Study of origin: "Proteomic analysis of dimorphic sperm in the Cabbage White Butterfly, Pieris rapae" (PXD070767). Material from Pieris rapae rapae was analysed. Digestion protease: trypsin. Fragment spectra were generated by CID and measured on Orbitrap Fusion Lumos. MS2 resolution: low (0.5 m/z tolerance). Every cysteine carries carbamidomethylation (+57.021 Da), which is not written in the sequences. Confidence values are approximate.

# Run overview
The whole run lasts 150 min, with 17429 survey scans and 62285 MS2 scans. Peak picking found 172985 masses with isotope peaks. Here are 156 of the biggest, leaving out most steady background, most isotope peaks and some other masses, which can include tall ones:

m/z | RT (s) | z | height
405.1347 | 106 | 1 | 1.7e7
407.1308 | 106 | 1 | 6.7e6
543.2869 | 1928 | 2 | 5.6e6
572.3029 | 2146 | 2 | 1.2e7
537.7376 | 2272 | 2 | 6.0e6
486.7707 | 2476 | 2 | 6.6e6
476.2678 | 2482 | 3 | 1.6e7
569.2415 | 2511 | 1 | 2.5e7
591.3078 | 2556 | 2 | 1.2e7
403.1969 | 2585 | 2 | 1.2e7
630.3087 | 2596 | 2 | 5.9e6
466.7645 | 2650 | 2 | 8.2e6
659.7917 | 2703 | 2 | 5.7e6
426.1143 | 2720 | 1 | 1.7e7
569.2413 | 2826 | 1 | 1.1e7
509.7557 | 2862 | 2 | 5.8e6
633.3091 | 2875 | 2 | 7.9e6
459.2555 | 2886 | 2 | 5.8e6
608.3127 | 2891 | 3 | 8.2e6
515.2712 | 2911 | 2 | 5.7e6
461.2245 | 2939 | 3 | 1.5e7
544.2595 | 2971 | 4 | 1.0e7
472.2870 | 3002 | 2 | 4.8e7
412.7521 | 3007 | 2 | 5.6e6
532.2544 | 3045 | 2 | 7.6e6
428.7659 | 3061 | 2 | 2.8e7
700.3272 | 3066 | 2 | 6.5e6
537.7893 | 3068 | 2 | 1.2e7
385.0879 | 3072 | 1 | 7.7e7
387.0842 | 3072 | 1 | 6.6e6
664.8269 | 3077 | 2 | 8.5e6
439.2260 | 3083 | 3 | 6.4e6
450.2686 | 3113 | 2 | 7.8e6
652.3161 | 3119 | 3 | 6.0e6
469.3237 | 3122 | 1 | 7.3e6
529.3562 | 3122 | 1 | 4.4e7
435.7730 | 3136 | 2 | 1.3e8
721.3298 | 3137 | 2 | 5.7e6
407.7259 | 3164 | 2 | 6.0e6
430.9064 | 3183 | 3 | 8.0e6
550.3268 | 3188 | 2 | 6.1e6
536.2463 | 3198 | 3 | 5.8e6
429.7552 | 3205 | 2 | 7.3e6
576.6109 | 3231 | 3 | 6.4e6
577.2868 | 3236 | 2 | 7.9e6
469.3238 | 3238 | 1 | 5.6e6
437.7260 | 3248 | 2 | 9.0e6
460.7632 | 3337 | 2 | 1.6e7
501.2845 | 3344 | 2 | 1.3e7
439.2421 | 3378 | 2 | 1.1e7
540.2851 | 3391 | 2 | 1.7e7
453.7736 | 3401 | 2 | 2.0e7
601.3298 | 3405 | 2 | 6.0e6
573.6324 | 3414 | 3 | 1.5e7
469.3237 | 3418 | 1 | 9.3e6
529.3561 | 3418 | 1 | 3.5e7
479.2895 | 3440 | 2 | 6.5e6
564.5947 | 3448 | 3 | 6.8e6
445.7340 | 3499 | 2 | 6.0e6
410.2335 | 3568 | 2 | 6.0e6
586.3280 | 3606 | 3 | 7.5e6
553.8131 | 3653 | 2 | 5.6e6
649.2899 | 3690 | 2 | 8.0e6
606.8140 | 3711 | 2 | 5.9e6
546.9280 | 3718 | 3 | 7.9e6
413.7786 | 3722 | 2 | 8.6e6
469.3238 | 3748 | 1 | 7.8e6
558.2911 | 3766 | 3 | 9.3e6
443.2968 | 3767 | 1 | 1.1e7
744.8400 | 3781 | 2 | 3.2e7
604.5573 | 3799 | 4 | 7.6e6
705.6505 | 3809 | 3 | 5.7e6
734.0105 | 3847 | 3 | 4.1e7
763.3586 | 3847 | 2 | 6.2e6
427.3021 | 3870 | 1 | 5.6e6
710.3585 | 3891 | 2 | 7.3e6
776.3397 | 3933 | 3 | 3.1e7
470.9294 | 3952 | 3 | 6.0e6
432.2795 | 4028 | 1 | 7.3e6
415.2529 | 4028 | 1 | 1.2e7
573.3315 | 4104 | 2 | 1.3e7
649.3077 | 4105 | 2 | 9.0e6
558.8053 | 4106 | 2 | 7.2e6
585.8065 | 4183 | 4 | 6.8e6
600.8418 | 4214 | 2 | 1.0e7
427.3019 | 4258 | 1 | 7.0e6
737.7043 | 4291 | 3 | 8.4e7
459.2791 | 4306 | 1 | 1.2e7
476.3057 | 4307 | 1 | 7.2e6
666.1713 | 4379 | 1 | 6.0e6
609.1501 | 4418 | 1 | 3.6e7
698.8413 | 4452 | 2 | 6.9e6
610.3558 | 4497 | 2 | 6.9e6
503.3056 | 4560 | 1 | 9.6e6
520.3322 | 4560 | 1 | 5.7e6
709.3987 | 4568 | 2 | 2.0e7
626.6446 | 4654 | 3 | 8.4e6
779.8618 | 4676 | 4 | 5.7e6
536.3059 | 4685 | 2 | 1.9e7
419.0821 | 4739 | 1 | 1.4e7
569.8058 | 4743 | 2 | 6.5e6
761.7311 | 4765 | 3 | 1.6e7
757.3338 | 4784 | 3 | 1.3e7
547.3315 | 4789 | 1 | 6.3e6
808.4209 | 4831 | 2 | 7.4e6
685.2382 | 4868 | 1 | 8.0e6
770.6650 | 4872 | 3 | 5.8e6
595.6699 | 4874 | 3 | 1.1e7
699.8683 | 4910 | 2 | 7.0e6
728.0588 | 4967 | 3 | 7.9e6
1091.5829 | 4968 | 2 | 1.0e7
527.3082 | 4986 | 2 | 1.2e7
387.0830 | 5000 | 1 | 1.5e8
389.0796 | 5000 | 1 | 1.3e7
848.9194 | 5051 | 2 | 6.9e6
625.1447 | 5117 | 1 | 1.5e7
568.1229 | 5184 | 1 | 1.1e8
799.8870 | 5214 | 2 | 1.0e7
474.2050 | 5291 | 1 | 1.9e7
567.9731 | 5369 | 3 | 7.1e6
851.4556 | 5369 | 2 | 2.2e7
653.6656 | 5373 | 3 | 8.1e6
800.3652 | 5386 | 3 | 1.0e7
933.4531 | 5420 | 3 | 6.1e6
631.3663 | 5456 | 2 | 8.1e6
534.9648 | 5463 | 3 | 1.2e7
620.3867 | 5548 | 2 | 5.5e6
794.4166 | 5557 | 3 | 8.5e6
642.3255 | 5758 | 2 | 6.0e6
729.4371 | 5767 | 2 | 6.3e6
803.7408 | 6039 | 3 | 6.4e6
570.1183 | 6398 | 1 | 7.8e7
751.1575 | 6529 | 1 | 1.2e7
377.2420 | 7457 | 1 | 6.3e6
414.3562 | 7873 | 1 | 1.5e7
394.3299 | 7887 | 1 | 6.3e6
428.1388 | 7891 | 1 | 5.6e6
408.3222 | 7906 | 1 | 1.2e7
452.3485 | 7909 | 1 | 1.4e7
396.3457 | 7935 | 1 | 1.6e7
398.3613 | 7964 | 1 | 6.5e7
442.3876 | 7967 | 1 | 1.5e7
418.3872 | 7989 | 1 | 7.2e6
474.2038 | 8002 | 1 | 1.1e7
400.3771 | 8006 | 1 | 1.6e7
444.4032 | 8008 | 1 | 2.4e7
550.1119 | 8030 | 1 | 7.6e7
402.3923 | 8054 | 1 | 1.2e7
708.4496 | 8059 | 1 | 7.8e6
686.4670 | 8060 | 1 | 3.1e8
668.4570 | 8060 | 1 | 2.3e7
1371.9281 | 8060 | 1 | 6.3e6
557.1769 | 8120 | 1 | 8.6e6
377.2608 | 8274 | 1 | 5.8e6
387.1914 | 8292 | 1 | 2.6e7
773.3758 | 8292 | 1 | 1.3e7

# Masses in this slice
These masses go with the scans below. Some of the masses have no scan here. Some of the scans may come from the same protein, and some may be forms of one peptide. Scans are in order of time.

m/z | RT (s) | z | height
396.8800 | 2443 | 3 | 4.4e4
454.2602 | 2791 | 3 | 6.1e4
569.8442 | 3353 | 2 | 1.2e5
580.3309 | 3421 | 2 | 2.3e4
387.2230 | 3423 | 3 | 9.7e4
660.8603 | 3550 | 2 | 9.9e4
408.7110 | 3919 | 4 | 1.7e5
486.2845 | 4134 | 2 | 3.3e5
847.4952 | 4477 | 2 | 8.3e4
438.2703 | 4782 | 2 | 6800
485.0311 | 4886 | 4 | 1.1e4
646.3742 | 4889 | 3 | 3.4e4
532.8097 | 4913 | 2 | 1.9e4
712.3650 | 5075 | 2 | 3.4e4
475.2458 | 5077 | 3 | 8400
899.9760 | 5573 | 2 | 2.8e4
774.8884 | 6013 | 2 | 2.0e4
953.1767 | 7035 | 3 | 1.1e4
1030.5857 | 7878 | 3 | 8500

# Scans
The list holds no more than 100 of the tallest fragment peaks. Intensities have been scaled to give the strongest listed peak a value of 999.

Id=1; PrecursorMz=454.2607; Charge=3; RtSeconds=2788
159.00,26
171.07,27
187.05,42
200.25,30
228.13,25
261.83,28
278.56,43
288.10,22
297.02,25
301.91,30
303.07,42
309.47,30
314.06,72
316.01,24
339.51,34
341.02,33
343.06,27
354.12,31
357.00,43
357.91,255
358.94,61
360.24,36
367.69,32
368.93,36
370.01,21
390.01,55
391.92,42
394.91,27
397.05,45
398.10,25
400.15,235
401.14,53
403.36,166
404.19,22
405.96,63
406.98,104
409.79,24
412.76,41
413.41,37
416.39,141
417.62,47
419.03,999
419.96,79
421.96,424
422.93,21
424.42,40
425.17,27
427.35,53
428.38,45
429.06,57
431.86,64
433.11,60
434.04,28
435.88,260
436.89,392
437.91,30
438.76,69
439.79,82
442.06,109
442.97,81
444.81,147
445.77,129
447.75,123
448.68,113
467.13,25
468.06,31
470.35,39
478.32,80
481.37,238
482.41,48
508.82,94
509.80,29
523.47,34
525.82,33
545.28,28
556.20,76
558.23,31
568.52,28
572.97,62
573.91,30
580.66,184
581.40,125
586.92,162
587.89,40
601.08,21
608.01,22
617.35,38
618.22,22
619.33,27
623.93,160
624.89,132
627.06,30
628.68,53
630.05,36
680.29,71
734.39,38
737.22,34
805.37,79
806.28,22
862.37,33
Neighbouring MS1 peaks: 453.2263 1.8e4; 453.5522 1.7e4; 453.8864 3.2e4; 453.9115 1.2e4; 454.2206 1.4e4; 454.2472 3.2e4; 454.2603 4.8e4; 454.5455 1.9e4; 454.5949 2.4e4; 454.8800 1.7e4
What each peak is: 481.37 [b10^2], 400.15 [y4], 403.36 [b8^2], 805.37 [b8], 401.14 [y4 isotope], 734.39 [b7], 806.28 [b8 isotope]
Leading candidate: VLHGEVVAVGPGAR
Certainty: 85%
Source protein: 10 kDa heat shock protein, mitochondrial (PIBRA_LOCUS5616, A0A9P0TC36, Pieris brassicae)

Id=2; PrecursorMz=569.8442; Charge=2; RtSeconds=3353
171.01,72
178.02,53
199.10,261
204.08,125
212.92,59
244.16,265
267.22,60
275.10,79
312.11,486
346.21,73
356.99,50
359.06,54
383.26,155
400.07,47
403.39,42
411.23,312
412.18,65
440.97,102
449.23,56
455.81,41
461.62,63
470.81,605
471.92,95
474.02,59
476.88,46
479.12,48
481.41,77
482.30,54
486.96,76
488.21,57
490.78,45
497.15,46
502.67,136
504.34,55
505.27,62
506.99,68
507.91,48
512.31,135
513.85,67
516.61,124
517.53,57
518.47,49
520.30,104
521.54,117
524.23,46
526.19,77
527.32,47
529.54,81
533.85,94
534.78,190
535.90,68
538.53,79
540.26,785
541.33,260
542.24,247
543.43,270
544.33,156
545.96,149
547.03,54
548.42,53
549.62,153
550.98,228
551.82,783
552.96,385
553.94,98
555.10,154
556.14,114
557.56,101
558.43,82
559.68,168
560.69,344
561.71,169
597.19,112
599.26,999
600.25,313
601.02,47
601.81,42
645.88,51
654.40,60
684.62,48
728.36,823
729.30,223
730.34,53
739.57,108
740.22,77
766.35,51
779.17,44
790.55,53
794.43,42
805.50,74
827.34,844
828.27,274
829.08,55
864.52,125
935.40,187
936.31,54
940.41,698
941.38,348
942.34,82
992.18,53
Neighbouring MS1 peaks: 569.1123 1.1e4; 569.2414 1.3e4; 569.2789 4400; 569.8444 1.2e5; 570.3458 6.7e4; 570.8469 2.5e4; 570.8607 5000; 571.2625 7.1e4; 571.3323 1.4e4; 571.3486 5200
What each peak is: 599.26 [y7], 827.34 [y9], 728.36 [y8], 540.26 [b5], 940.41 [y10], 470.81 [y10^2], 312.11 [b3], 941.38 [y10 isotope], 560.69 [p-H2O^2], 600.25 [y7 isotope], 411.23 [b4], 828.27 [y9 isotope], 199.10 [b2], 541.33 [b5 isotope], 542.24 [y6], 729.30 [y8 isotope], 935.40 [b10], 383.26 [a4], 512.31 [a5], 864.52 [b9], 204.08 [y2], 597.19 [b6], 520.30 [y11^2], 275.10 [y3], 346.21 [y4], 171.01 [a2], 412.18 [b4 isotope], 936.31 [b10 isotope], 524.23 [y6-H2O]
Leading candidate: VVIVEGPVAAGK
Certainty: 99%
Source protein: NADH dehydrogenase [ubiquinone] 1 alpha subcomplex subunit 10, mitochondrial (PIBRA_LOCUS4408, A0A9P0T823, Pieris brassicae)

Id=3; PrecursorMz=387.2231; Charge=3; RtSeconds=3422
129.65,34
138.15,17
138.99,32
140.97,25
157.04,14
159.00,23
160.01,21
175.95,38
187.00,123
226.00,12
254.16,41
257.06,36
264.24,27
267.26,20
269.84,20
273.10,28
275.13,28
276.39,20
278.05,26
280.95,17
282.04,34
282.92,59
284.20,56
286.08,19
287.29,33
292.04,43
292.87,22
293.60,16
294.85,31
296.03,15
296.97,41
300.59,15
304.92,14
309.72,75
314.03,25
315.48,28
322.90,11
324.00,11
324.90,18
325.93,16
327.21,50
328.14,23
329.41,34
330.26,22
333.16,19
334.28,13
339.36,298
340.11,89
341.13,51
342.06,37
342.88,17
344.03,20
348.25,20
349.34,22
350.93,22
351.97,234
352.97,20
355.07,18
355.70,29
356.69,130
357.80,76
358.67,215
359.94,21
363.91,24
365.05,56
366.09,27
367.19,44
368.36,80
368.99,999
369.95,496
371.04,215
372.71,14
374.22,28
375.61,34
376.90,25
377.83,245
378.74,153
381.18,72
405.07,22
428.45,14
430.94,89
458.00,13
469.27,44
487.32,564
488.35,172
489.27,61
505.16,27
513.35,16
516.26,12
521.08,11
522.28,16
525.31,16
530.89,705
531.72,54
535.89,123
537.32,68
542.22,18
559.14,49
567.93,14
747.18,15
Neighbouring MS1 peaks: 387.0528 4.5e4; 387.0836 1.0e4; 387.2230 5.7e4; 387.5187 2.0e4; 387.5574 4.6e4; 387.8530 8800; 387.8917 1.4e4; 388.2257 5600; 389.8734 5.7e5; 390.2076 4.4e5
What each peak is: 530.89 [y9^2], 487.32 [y8^2], 187.00 [b2], 430.94 [y7^2], 275.13 [y2]
Leading candidate: VSLLELDDKK
Certainty: 99%
Source protein: Sulfatase-modifying factor enzyme-like domain-containing protein (PIBRA_LOCUS21, A0A9P0WTC0, Pieris brassicae)

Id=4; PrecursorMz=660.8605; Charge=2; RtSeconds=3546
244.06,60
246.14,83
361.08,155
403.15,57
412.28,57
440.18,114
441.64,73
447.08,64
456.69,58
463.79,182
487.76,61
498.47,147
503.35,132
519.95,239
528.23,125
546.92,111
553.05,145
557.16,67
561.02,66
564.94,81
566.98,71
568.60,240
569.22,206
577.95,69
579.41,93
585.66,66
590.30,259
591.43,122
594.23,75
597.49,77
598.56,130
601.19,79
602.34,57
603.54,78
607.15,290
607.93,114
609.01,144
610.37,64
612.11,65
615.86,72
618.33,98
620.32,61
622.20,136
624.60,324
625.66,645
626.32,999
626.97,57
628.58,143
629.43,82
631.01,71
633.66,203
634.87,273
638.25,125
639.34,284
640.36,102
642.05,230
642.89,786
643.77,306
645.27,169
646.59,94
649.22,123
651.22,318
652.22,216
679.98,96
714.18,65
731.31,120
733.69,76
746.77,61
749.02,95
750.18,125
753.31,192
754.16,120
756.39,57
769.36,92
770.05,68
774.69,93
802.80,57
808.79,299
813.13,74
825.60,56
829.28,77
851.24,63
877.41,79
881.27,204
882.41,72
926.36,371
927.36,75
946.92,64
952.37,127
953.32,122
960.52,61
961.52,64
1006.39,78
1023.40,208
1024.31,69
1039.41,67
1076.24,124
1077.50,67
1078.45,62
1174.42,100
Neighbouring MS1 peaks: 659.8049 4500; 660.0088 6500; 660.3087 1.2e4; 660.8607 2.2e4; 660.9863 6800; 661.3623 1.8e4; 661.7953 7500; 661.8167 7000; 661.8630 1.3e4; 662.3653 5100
What each peak is: 625.66 [y12^2], 590.30 [y6], 1023.40 [y10], 881.27 [y8], 753.31 [y7], 361.08 [y3], 503.35 [y5], 952.37 [y9], 591.43 [y6 isotope], 731.31 [b7], 754.16 [y7 isotope], 440.18 [b5], 1174.42 [b12], 246.14 [y2], 1006.39 [y10-NH3], 882.41 [y8 isotope], 1024.31 [y10 isotope], 960.52 [b10], 412.28 [a5]
Leading candidate: ALIAAQYSAADVK
Certainty: 99%
Source protein: Elongation factor 1-gamma (PIBRA_LOCUS1800, A0A9P0SXQ7, Pieris brassicae)

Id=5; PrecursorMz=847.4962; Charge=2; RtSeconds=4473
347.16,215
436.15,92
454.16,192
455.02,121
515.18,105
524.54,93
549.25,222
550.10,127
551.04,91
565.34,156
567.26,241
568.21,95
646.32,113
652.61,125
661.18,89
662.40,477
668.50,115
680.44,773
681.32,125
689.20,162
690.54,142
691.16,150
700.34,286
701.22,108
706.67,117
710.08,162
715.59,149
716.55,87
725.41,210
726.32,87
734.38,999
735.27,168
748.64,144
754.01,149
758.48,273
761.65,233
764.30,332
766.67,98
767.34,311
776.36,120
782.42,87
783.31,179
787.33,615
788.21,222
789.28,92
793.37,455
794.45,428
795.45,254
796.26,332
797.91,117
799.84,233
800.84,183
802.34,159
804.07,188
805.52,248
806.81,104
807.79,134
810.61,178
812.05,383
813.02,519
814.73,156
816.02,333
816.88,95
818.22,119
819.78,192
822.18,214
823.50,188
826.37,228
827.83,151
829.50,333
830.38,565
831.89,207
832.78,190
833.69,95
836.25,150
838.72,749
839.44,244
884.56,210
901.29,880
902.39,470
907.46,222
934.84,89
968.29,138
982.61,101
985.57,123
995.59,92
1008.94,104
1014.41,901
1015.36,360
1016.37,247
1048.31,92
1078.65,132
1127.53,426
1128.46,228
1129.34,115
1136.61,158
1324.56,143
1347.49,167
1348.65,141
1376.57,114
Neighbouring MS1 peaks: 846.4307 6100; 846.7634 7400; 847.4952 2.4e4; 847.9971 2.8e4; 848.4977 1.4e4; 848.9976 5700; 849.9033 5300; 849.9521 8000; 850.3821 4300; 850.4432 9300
What each peak is: 734.38 [y15^2], 1014.41 [y10], 901.29 [y9], 680.44 [b7], 838.72 [p-H2O^2], 787.33 [y8], 662.40 [y13^2 or b7-H2O], 902.39 [y9 isotope], 793.37 [b8], 1127.53 [y11], 1015.36 [y10 isotope], 700.34 [y7], 567.26 [b6], 1128.46 [y11 isotope], 549.25 [b6-H2O], 907.46 [b9], 788.21 [y8 isotope], 347.16 [y3], 681.32 [b7 isotope], 701.22 [y7 isotope], 568.21 [b6 isotope]
Leading candidate: ILSGPVLINSPNAALSK
Certainty: 99%
Source protein: Glutamine synthetase (PMACD_LOCUS765, A0A821LK71, Pieris macdunnoughi)

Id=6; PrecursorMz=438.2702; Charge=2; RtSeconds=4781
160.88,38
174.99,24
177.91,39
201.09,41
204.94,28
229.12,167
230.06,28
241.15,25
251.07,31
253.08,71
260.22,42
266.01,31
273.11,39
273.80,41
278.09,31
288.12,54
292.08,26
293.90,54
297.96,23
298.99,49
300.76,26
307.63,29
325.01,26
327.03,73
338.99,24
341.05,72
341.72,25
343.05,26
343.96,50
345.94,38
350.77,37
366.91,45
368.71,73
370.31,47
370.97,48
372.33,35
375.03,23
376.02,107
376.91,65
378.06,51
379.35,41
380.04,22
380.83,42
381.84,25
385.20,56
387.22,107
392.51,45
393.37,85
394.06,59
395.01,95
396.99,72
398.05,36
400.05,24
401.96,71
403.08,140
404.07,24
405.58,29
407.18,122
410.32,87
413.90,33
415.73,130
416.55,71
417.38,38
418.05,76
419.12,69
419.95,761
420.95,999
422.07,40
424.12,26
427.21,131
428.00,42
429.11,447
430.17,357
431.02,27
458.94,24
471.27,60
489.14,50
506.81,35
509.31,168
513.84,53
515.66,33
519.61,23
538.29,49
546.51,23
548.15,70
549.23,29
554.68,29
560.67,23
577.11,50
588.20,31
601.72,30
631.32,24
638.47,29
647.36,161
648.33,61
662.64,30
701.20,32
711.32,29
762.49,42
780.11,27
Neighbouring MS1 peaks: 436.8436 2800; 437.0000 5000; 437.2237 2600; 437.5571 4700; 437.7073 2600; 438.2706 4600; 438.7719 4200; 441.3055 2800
What each peak is: 429.11 [p-H2O^2], 229.12 [b2], 647.36 [y5], 387.22 [y3], 376.02 [b3], 648.33 [y5 isotope], 288.12 [y2], 489.14 [b4], 762.49 [y6], 201.09 [a2], 588.20 [b5], 174.99 [y1]
Leading candidate: IDFIVLR
Certainty: 50%
Alternatives: IDFLVLR [50%]
Mass alone cannot separate the I and L versions.
Source protein: Bromo domain-containing protein (PIBRA_LOCUS11925, A0A9P0TPE3, Pieris brassicae)

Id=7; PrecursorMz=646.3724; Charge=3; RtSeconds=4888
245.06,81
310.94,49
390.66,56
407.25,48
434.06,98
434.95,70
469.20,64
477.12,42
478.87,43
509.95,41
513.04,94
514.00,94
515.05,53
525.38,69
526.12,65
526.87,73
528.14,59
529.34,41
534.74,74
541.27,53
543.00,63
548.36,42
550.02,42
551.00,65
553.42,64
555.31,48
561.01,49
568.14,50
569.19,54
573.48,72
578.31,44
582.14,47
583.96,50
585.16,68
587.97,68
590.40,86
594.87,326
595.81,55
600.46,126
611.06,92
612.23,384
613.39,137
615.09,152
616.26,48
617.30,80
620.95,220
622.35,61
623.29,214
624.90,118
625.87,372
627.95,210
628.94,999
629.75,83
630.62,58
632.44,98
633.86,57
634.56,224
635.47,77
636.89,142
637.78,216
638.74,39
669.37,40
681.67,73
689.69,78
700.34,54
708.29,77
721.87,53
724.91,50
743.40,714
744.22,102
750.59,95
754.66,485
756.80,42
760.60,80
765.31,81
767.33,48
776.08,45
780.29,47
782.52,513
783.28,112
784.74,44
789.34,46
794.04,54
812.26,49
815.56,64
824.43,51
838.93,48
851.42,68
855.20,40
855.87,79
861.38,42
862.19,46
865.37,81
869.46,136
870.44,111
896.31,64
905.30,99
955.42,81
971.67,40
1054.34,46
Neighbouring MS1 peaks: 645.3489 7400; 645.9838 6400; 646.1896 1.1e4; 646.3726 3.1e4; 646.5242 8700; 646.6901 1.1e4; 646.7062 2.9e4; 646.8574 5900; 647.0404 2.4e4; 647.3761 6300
What each peak is: 782.52 [y8], 612.23 [y6], 613.39 [y6 isotope], 869.46 [y9], 905.30 [y18^2], 955.42 [b9], 765.31 [y8-NH3], 555.31 [y5]
Leading candidate: KVDLEVISALSGLGATVHK
Certainty: 99%
Source protein: Adenylosuccinate lyase (PIBRA_LOCUS148, A0A9P0WT60, Pieris brassicae)

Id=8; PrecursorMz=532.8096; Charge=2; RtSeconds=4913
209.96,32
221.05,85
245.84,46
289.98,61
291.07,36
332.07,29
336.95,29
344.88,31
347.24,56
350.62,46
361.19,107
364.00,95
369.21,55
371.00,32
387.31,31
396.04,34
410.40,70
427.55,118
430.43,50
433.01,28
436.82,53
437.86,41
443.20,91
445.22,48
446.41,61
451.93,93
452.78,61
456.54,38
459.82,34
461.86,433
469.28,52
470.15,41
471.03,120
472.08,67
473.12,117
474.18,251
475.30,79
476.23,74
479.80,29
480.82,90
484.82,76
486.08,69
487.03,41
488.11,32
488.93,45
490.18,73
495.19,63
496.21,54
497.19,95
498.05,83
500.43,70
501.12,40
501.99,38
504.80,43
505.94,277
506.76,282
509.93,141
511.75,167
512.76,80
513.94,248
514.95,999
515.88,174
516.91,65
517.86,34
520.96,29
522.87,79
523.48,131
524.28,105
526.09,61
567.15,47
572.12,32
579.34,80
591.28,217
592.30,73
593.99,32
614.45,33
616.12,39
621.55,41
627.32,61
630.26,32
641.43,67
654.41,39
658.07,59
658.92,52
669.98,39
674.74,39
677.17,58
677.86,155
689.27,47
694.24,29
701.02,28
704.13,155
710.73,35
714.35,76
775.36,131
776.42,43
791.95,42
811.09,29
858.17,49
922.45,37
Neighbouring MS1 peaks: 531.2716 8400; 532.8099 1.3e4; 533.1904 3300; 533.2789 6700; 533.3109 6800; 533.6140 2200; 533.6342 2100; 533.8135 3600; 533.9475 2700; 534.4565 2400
What each peak is: 461.86 [y8^2], 474.18 [b5], 591.28 [y5], 775.36 [y7], 361.19 [b4], 497.19 [y9^2], 475.30 [b5 isotope], 592.30 [y5 isotope], 289.98 [b3], 776.42 [y7 isotope], 922.45 [y8]
Leading candidate: AAFALPTFVK
Certainty: 99%
Source protein: PABS domain-containing protein (PIBRA_LOCUS13292, A0A9P0XIF8, Pieris brassicae)

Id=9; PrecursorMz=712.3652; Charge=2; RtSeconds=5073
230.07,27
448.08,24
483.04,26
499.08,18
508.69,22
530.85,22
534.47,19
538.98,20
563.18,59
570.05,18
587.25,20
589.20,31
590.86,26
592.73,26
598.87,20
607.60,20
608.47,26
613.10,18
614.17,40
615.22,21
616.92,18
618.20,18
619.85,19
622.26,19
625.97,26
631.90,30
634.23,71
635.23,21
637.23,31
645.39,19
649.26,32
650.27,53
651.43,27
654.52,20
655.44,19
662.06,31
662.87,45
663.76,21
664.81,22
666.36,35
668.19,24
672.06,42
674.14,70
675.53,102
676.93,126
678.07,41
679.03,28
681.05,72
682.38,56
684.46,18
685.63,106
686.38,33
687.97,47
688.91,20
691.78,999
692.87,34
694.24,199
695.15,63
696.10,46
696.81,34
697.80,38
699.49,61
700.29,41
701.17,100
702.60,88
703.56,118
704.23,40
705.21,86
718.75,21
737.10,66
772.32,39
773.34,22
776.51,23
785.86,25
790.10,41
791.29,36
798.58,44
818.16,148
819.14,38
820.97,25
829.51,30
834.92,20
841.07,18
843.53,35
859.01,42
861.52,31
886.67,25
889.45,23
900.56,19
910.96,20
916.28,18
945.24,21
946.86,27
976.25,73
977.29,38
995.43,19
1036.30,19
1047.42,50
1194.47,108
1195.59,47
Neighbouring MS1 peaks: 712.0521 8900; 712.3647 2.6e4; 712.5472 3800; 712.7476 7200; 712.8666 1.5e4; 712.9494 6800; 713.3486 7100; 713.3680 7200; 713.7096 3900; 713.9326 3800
What each peak is: 818.16 [y8], 703.56 [p-H2O^2], 1194.47 [y12], 701.17 [b7-H2O], 705.21 [y7], 634.23 [y6], 563.18 [y5], 1047.42 [y11], 1195.59 [y12 isotope], 772.32 [b8-H2O], 819.14 [y8 isotope], 230.07 [b2], 889.45 [y9], 635.23 [y6 isotope]
Leading candidate: TQFASALAADLGMK
Certainty: 99%
Source protein: NADH dehydrogenase [ubiquinone] 1 alpha subcomplex subunit 10, mitochondrial (PIBRA_LOCUS4408, A0A9P0T823, Pieris brassicae)

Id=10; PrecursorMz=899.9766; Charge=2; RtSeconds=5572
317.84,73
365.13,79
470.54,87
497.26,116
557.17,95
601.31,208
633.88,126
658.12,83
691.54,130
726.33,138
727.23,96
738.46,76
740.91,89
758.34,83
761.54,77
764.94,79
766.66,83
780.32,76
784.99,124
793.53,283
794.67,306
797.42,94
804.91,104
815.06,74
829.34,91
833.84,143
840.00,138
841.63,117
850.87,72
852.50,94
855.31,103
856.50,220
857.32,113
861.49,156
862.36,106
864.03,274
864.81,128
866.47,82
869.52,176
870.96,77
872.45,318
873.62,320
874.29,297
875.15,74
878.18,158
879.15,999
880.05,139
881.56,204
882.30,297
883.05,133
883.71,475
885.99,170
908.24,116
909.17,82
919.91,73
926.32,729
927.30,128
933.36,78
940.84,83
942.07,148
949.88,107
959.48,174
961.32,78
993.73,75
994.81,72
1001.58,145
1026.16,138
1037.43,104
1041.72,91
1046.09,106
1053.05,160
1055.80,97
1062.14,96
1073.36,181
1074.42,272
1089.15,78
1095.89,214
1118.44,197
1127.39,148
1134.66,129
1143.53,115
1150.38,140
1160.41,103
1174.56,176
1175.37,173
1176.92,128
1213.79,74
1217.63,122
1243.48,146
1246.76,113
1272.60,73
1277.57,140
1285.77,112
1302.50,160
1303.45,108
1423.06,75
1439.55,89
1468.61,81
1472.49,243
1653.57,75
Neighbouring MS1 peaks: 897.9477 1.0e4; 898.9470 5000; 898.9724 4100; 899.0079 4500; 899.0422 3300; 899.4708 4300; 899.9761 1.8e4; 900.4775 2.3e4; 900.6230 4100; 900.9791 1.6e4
What each peak is: 926.32 [y8], 873.62 [b8], 793.53 [y14^2], 1472.49 [y13], 601.31 [y5], 1073.36 [y9], 1174.56 [y10], 1302.50 [y11], 726.33 [b7], 927.30 [y8 isotope], 497.26 [b5], 1303.45 [y11 isotope], 855.31 [b8-H2O], 829.34 [y7]
Leading candidate: NVIGLQTFPLDGNPWK
Certainty: 99%
Source protein: Cilia- and flagella-associated protein 251 (PIBRA_LOCUS696, A0A9P0SIF7, Pieris brassicae)

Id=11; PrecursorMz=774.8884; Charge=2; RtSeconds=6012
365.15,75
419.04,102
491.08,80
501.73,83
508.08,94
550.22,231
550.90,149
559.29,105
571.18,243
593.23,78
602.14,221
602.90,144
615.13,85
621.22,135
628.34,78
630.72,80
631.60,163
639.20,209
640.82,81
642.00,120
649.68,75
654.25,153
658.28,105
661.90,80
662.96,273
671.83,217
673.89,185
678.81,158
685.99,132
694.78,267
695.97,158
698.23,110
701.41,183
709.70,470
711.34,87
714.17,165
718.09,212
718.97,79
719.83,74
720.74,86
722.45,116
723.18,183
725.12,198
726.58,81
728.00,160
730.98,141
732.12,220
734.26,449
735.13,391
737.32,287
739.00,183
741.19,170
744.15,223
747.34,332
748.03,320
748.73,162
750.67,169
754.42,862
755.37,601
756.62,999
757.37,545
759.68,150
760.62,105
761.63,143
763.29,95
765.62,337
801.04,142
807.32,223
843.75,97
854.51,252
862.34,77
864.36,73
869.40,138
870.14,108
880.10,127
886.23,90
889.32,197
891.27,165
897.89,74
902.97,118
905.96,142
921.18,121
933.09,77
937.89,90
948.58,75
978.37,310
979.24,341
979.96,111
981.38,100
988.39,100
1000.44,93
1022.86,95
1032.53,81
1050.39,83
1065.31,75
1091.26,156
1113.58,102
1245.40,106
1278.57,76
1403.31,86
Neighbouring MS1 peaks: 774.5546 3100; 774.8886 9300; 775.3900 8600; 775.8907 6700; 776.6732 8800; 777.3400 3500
What each peak is: 765.62 [p-H2O^2], 978.37 [y8], 571.18 [b5], 550.22 [y4], 891.27 [y7], 1091.26 [y9], 1245.40 [b11], 658.28 [b6], 419.04 [y3], 981.38 [b9-H2O], 886.23 [b8]
Leading candidate: ASLWLSDLLMDER
Certainty: 99%
Source protein: Adenylosuccinate lyase (PIBRA_LOCUS148, A0A9P0WT60, Pieris brassicae)

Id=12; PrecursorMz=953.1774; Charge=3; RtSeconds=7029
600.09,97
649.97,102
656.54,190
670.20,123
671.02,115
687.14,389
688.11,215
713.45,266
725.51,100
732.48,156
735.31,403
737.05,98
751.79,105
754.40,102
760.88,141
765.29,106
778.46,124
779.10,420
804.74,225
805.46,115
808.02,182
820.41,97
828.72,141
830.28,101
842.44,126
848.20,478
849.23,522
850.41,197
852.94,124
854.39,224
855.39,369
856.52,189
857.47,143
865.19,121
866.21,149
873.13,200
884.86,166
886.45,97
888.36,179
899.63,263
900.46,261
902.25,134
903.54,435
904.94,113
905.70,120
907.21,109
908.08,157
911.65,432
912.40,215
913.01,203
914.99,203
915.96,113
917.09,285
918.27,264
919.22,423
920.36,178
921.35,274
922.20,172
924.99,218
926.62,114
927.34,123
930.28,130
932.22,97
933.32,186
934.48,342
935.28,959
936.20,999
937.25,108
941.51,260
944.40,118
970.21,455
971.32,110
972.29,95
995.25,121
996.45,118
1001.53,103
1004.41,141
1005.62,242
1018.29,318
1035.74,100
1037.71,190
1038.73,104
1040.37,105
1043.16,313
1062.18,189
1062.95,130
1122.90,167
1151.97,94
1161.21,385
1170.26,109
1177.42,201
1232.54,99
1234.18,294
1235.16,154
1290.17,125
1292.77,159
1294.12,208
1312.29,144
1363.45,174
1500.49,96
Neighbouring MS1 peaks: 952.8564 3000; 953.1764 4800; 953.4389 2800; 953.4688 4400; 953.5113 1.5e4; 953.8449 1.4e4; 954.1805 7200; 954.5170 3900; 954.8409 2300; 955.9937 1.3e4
What each peak is: 848.20 [y7], 970.21 [b10 or b19^2], 911.65 [b18-H2O^2], 919.22 [y8], 735.31 [y6], 1018.29 [y9], 1234.18 [b24^2], 713.45 [b14^2], 1005.62 [b20^2], 1062.18 [b21^2], 944.40 [y17^2], 1232.54 [y11]
Leading candidate: QATTVNVNAATQLLTVTLVAIQDTSER
Certainty: 90%
Source protein: Direct IAP-binding protein with low pI (PIBRA_LOCUS4780, A0A9P0TFK9, Pieris brassicae)

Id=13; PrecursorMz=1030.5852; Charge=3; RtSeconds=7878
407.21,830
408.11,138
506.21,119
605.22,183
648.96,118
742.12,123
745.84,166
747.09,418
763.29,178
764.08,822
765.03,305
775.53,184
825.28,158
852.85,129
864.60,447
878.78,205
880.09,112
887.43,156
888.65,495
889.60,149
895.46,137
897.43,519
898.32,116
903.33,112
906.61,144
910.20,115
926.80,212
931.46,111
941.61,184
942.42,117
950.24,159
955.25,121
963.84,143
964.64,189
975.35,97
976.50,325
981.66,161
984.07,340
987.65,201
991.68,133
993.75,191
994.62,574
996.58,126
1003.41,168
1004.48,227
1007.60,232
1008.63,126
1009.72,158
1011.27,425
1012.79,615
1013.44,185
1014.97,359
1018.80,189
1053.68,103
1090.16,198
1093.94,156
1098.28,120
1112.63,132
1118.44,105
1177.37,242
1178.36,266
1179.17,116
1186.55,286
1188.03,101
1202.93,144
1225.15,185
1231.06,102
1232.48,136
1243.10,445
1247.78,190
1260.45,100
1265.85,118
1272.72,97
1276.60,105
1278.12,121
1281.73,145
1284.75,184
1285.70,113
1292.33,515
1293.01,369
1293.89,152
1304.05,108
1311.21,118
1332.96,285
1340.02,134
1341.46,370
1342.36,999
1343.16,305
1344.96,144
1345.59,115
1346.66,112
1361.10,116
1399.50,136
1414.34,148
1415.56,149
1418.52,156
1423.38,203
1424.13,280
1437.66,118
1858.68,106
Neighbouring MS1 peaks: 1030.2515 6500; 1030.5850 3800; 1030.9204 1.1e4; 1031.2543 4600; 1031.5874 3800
What each peak is: 1342.36 [b26^2], 407.21 [y3], 1243.10 [b24^2], 1293.01 [b25^2], 1424.13 [b27^2], 1004.48 [y9], 775.53 [y7], 605.22 [y5], 1281.73 [y24^2], 408.11 [y3 isotope], 506.21 [y4], 1345.59 [y12], 1346.66 [y12 isotope]
Leading candidate: ITLAEGFLTADATLLTLLN[Deamidated]ITQGLVVYPK
Certainty: 65%
Alternatives: ITLAEGFLTADATLLTLLNITQGLVVYPK picked at isotope +1 [10%]
Source protein: Adenylosuccinate lyase (PIBRA_LOCUS148, A0A9P0WT60, Pieris brassicae), if the peptide is right

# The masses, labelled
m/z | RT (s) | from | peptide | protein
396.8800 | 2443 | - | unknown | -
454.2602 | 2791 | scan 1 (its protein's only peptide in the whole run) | VLHGEVVAVGPGAR | 10 kDa heat shock protein, mitochondrial (A0A9P0TC36) (rests on one peptide)
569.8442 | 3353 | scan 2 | VVIVEGPVAAGK | NADH dehydrogenase [ubiquinone] 1 alpha subcomplex subunit 10, mitochondrial (A0A9P0T823)
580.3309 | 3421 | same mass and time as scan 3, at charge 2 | VSLLELDDKK | Sulfatase-modifying factor enzyme-like domain-containing protein (A0A9P0WTC0)
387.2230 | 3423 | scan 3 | VSLLELDDKK | Sulfatase-modifying factor enzyme-like domain-containing protein (A0A9P0WTC0)
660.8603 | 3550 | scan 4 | ALIAAQYSAADVK | Elongation factor 1-gamma (A0A9P0SXQ7)
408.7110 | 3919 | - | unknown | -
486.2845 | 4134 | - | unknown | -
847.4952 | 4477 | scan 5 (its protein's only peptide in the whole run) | ILSGPVLINSPNAALSK | Glutamine synthetase (A0A821LK71) (rests on one peptide)
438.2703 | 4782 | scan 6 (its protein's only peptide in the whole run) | IDFIVLR (I or L uncertain) | Bromo domain-containing protein (A0A9P0TPE3) (rests on one peptide)
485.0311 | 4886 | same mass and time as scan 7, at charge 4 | KVDLEVISALSGLGATVHK | Adenylosuccinate lyase (A0A9P0WT60)
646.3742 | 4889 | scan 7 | KVDLEVISALSGLGATVHK | Adenylosuccinate lyase (A0A9P0WT60)
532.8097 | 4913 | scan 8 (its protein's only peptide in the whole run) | AAFALPTFVK | PABS domain-containing protein (A0A9P0XIF8) (rests on one peptide)
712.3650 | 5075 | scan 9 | TQFASALAADLGMK | NADH dehydrogenase [ubiquinone] 1 alpha subcomplex subunit 10, mitochondrial (A0A9P0T823)
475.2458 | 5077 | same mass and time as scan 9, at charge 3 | TQFASALAADLGMK | NADH dehydrogenase [ubiquinone] 1 alpha subcomplex subunit 10, mitochondrial (A0A9P0T823)
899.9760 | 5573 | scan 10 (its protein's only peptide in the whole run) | NVIGLQTFPLDGNPWK | Cilia- and flagella-associated protein 251 (A0A9P0SIF7) (rests on one peptide)
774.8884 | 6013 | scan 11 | ASLWLSDLLMDER | Adenylosuccinate lyase (A0A9P0WT60)
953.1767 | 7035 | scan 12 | QATTVNVNAATQLLTVTLVAIQDTSER | Direct IAP-binding protein with low pI (A0A9P0TFK9)
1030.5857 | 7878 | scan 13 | ITLAEGFLTADATLLTLLN[Deamidated]ITQGLVVYPK (uncertain) | Adenylosuccinate lyase (A0A9P0WT60), if the peptide is right

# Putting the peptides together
- Scans 2 and 9: 2 peptides of NADH dehydrogenase [ubiquinone] 1 alpha subcomplex subunit 10, mitochondrial (PIBRA_LOCUS4408, A0A9P0T823, Pieris brassicae). These scans cover residues 124-149 of its 446 residues.
- Scans 7 and 11: 2 peptides of Adenylosuccinate lyase (PIBRA_LOCUS148, A0A9P0WT60, Pieris brassicae). These scans cover residues 124-136 and 198-216 of its 439 residues. Scan 13 may belong here too.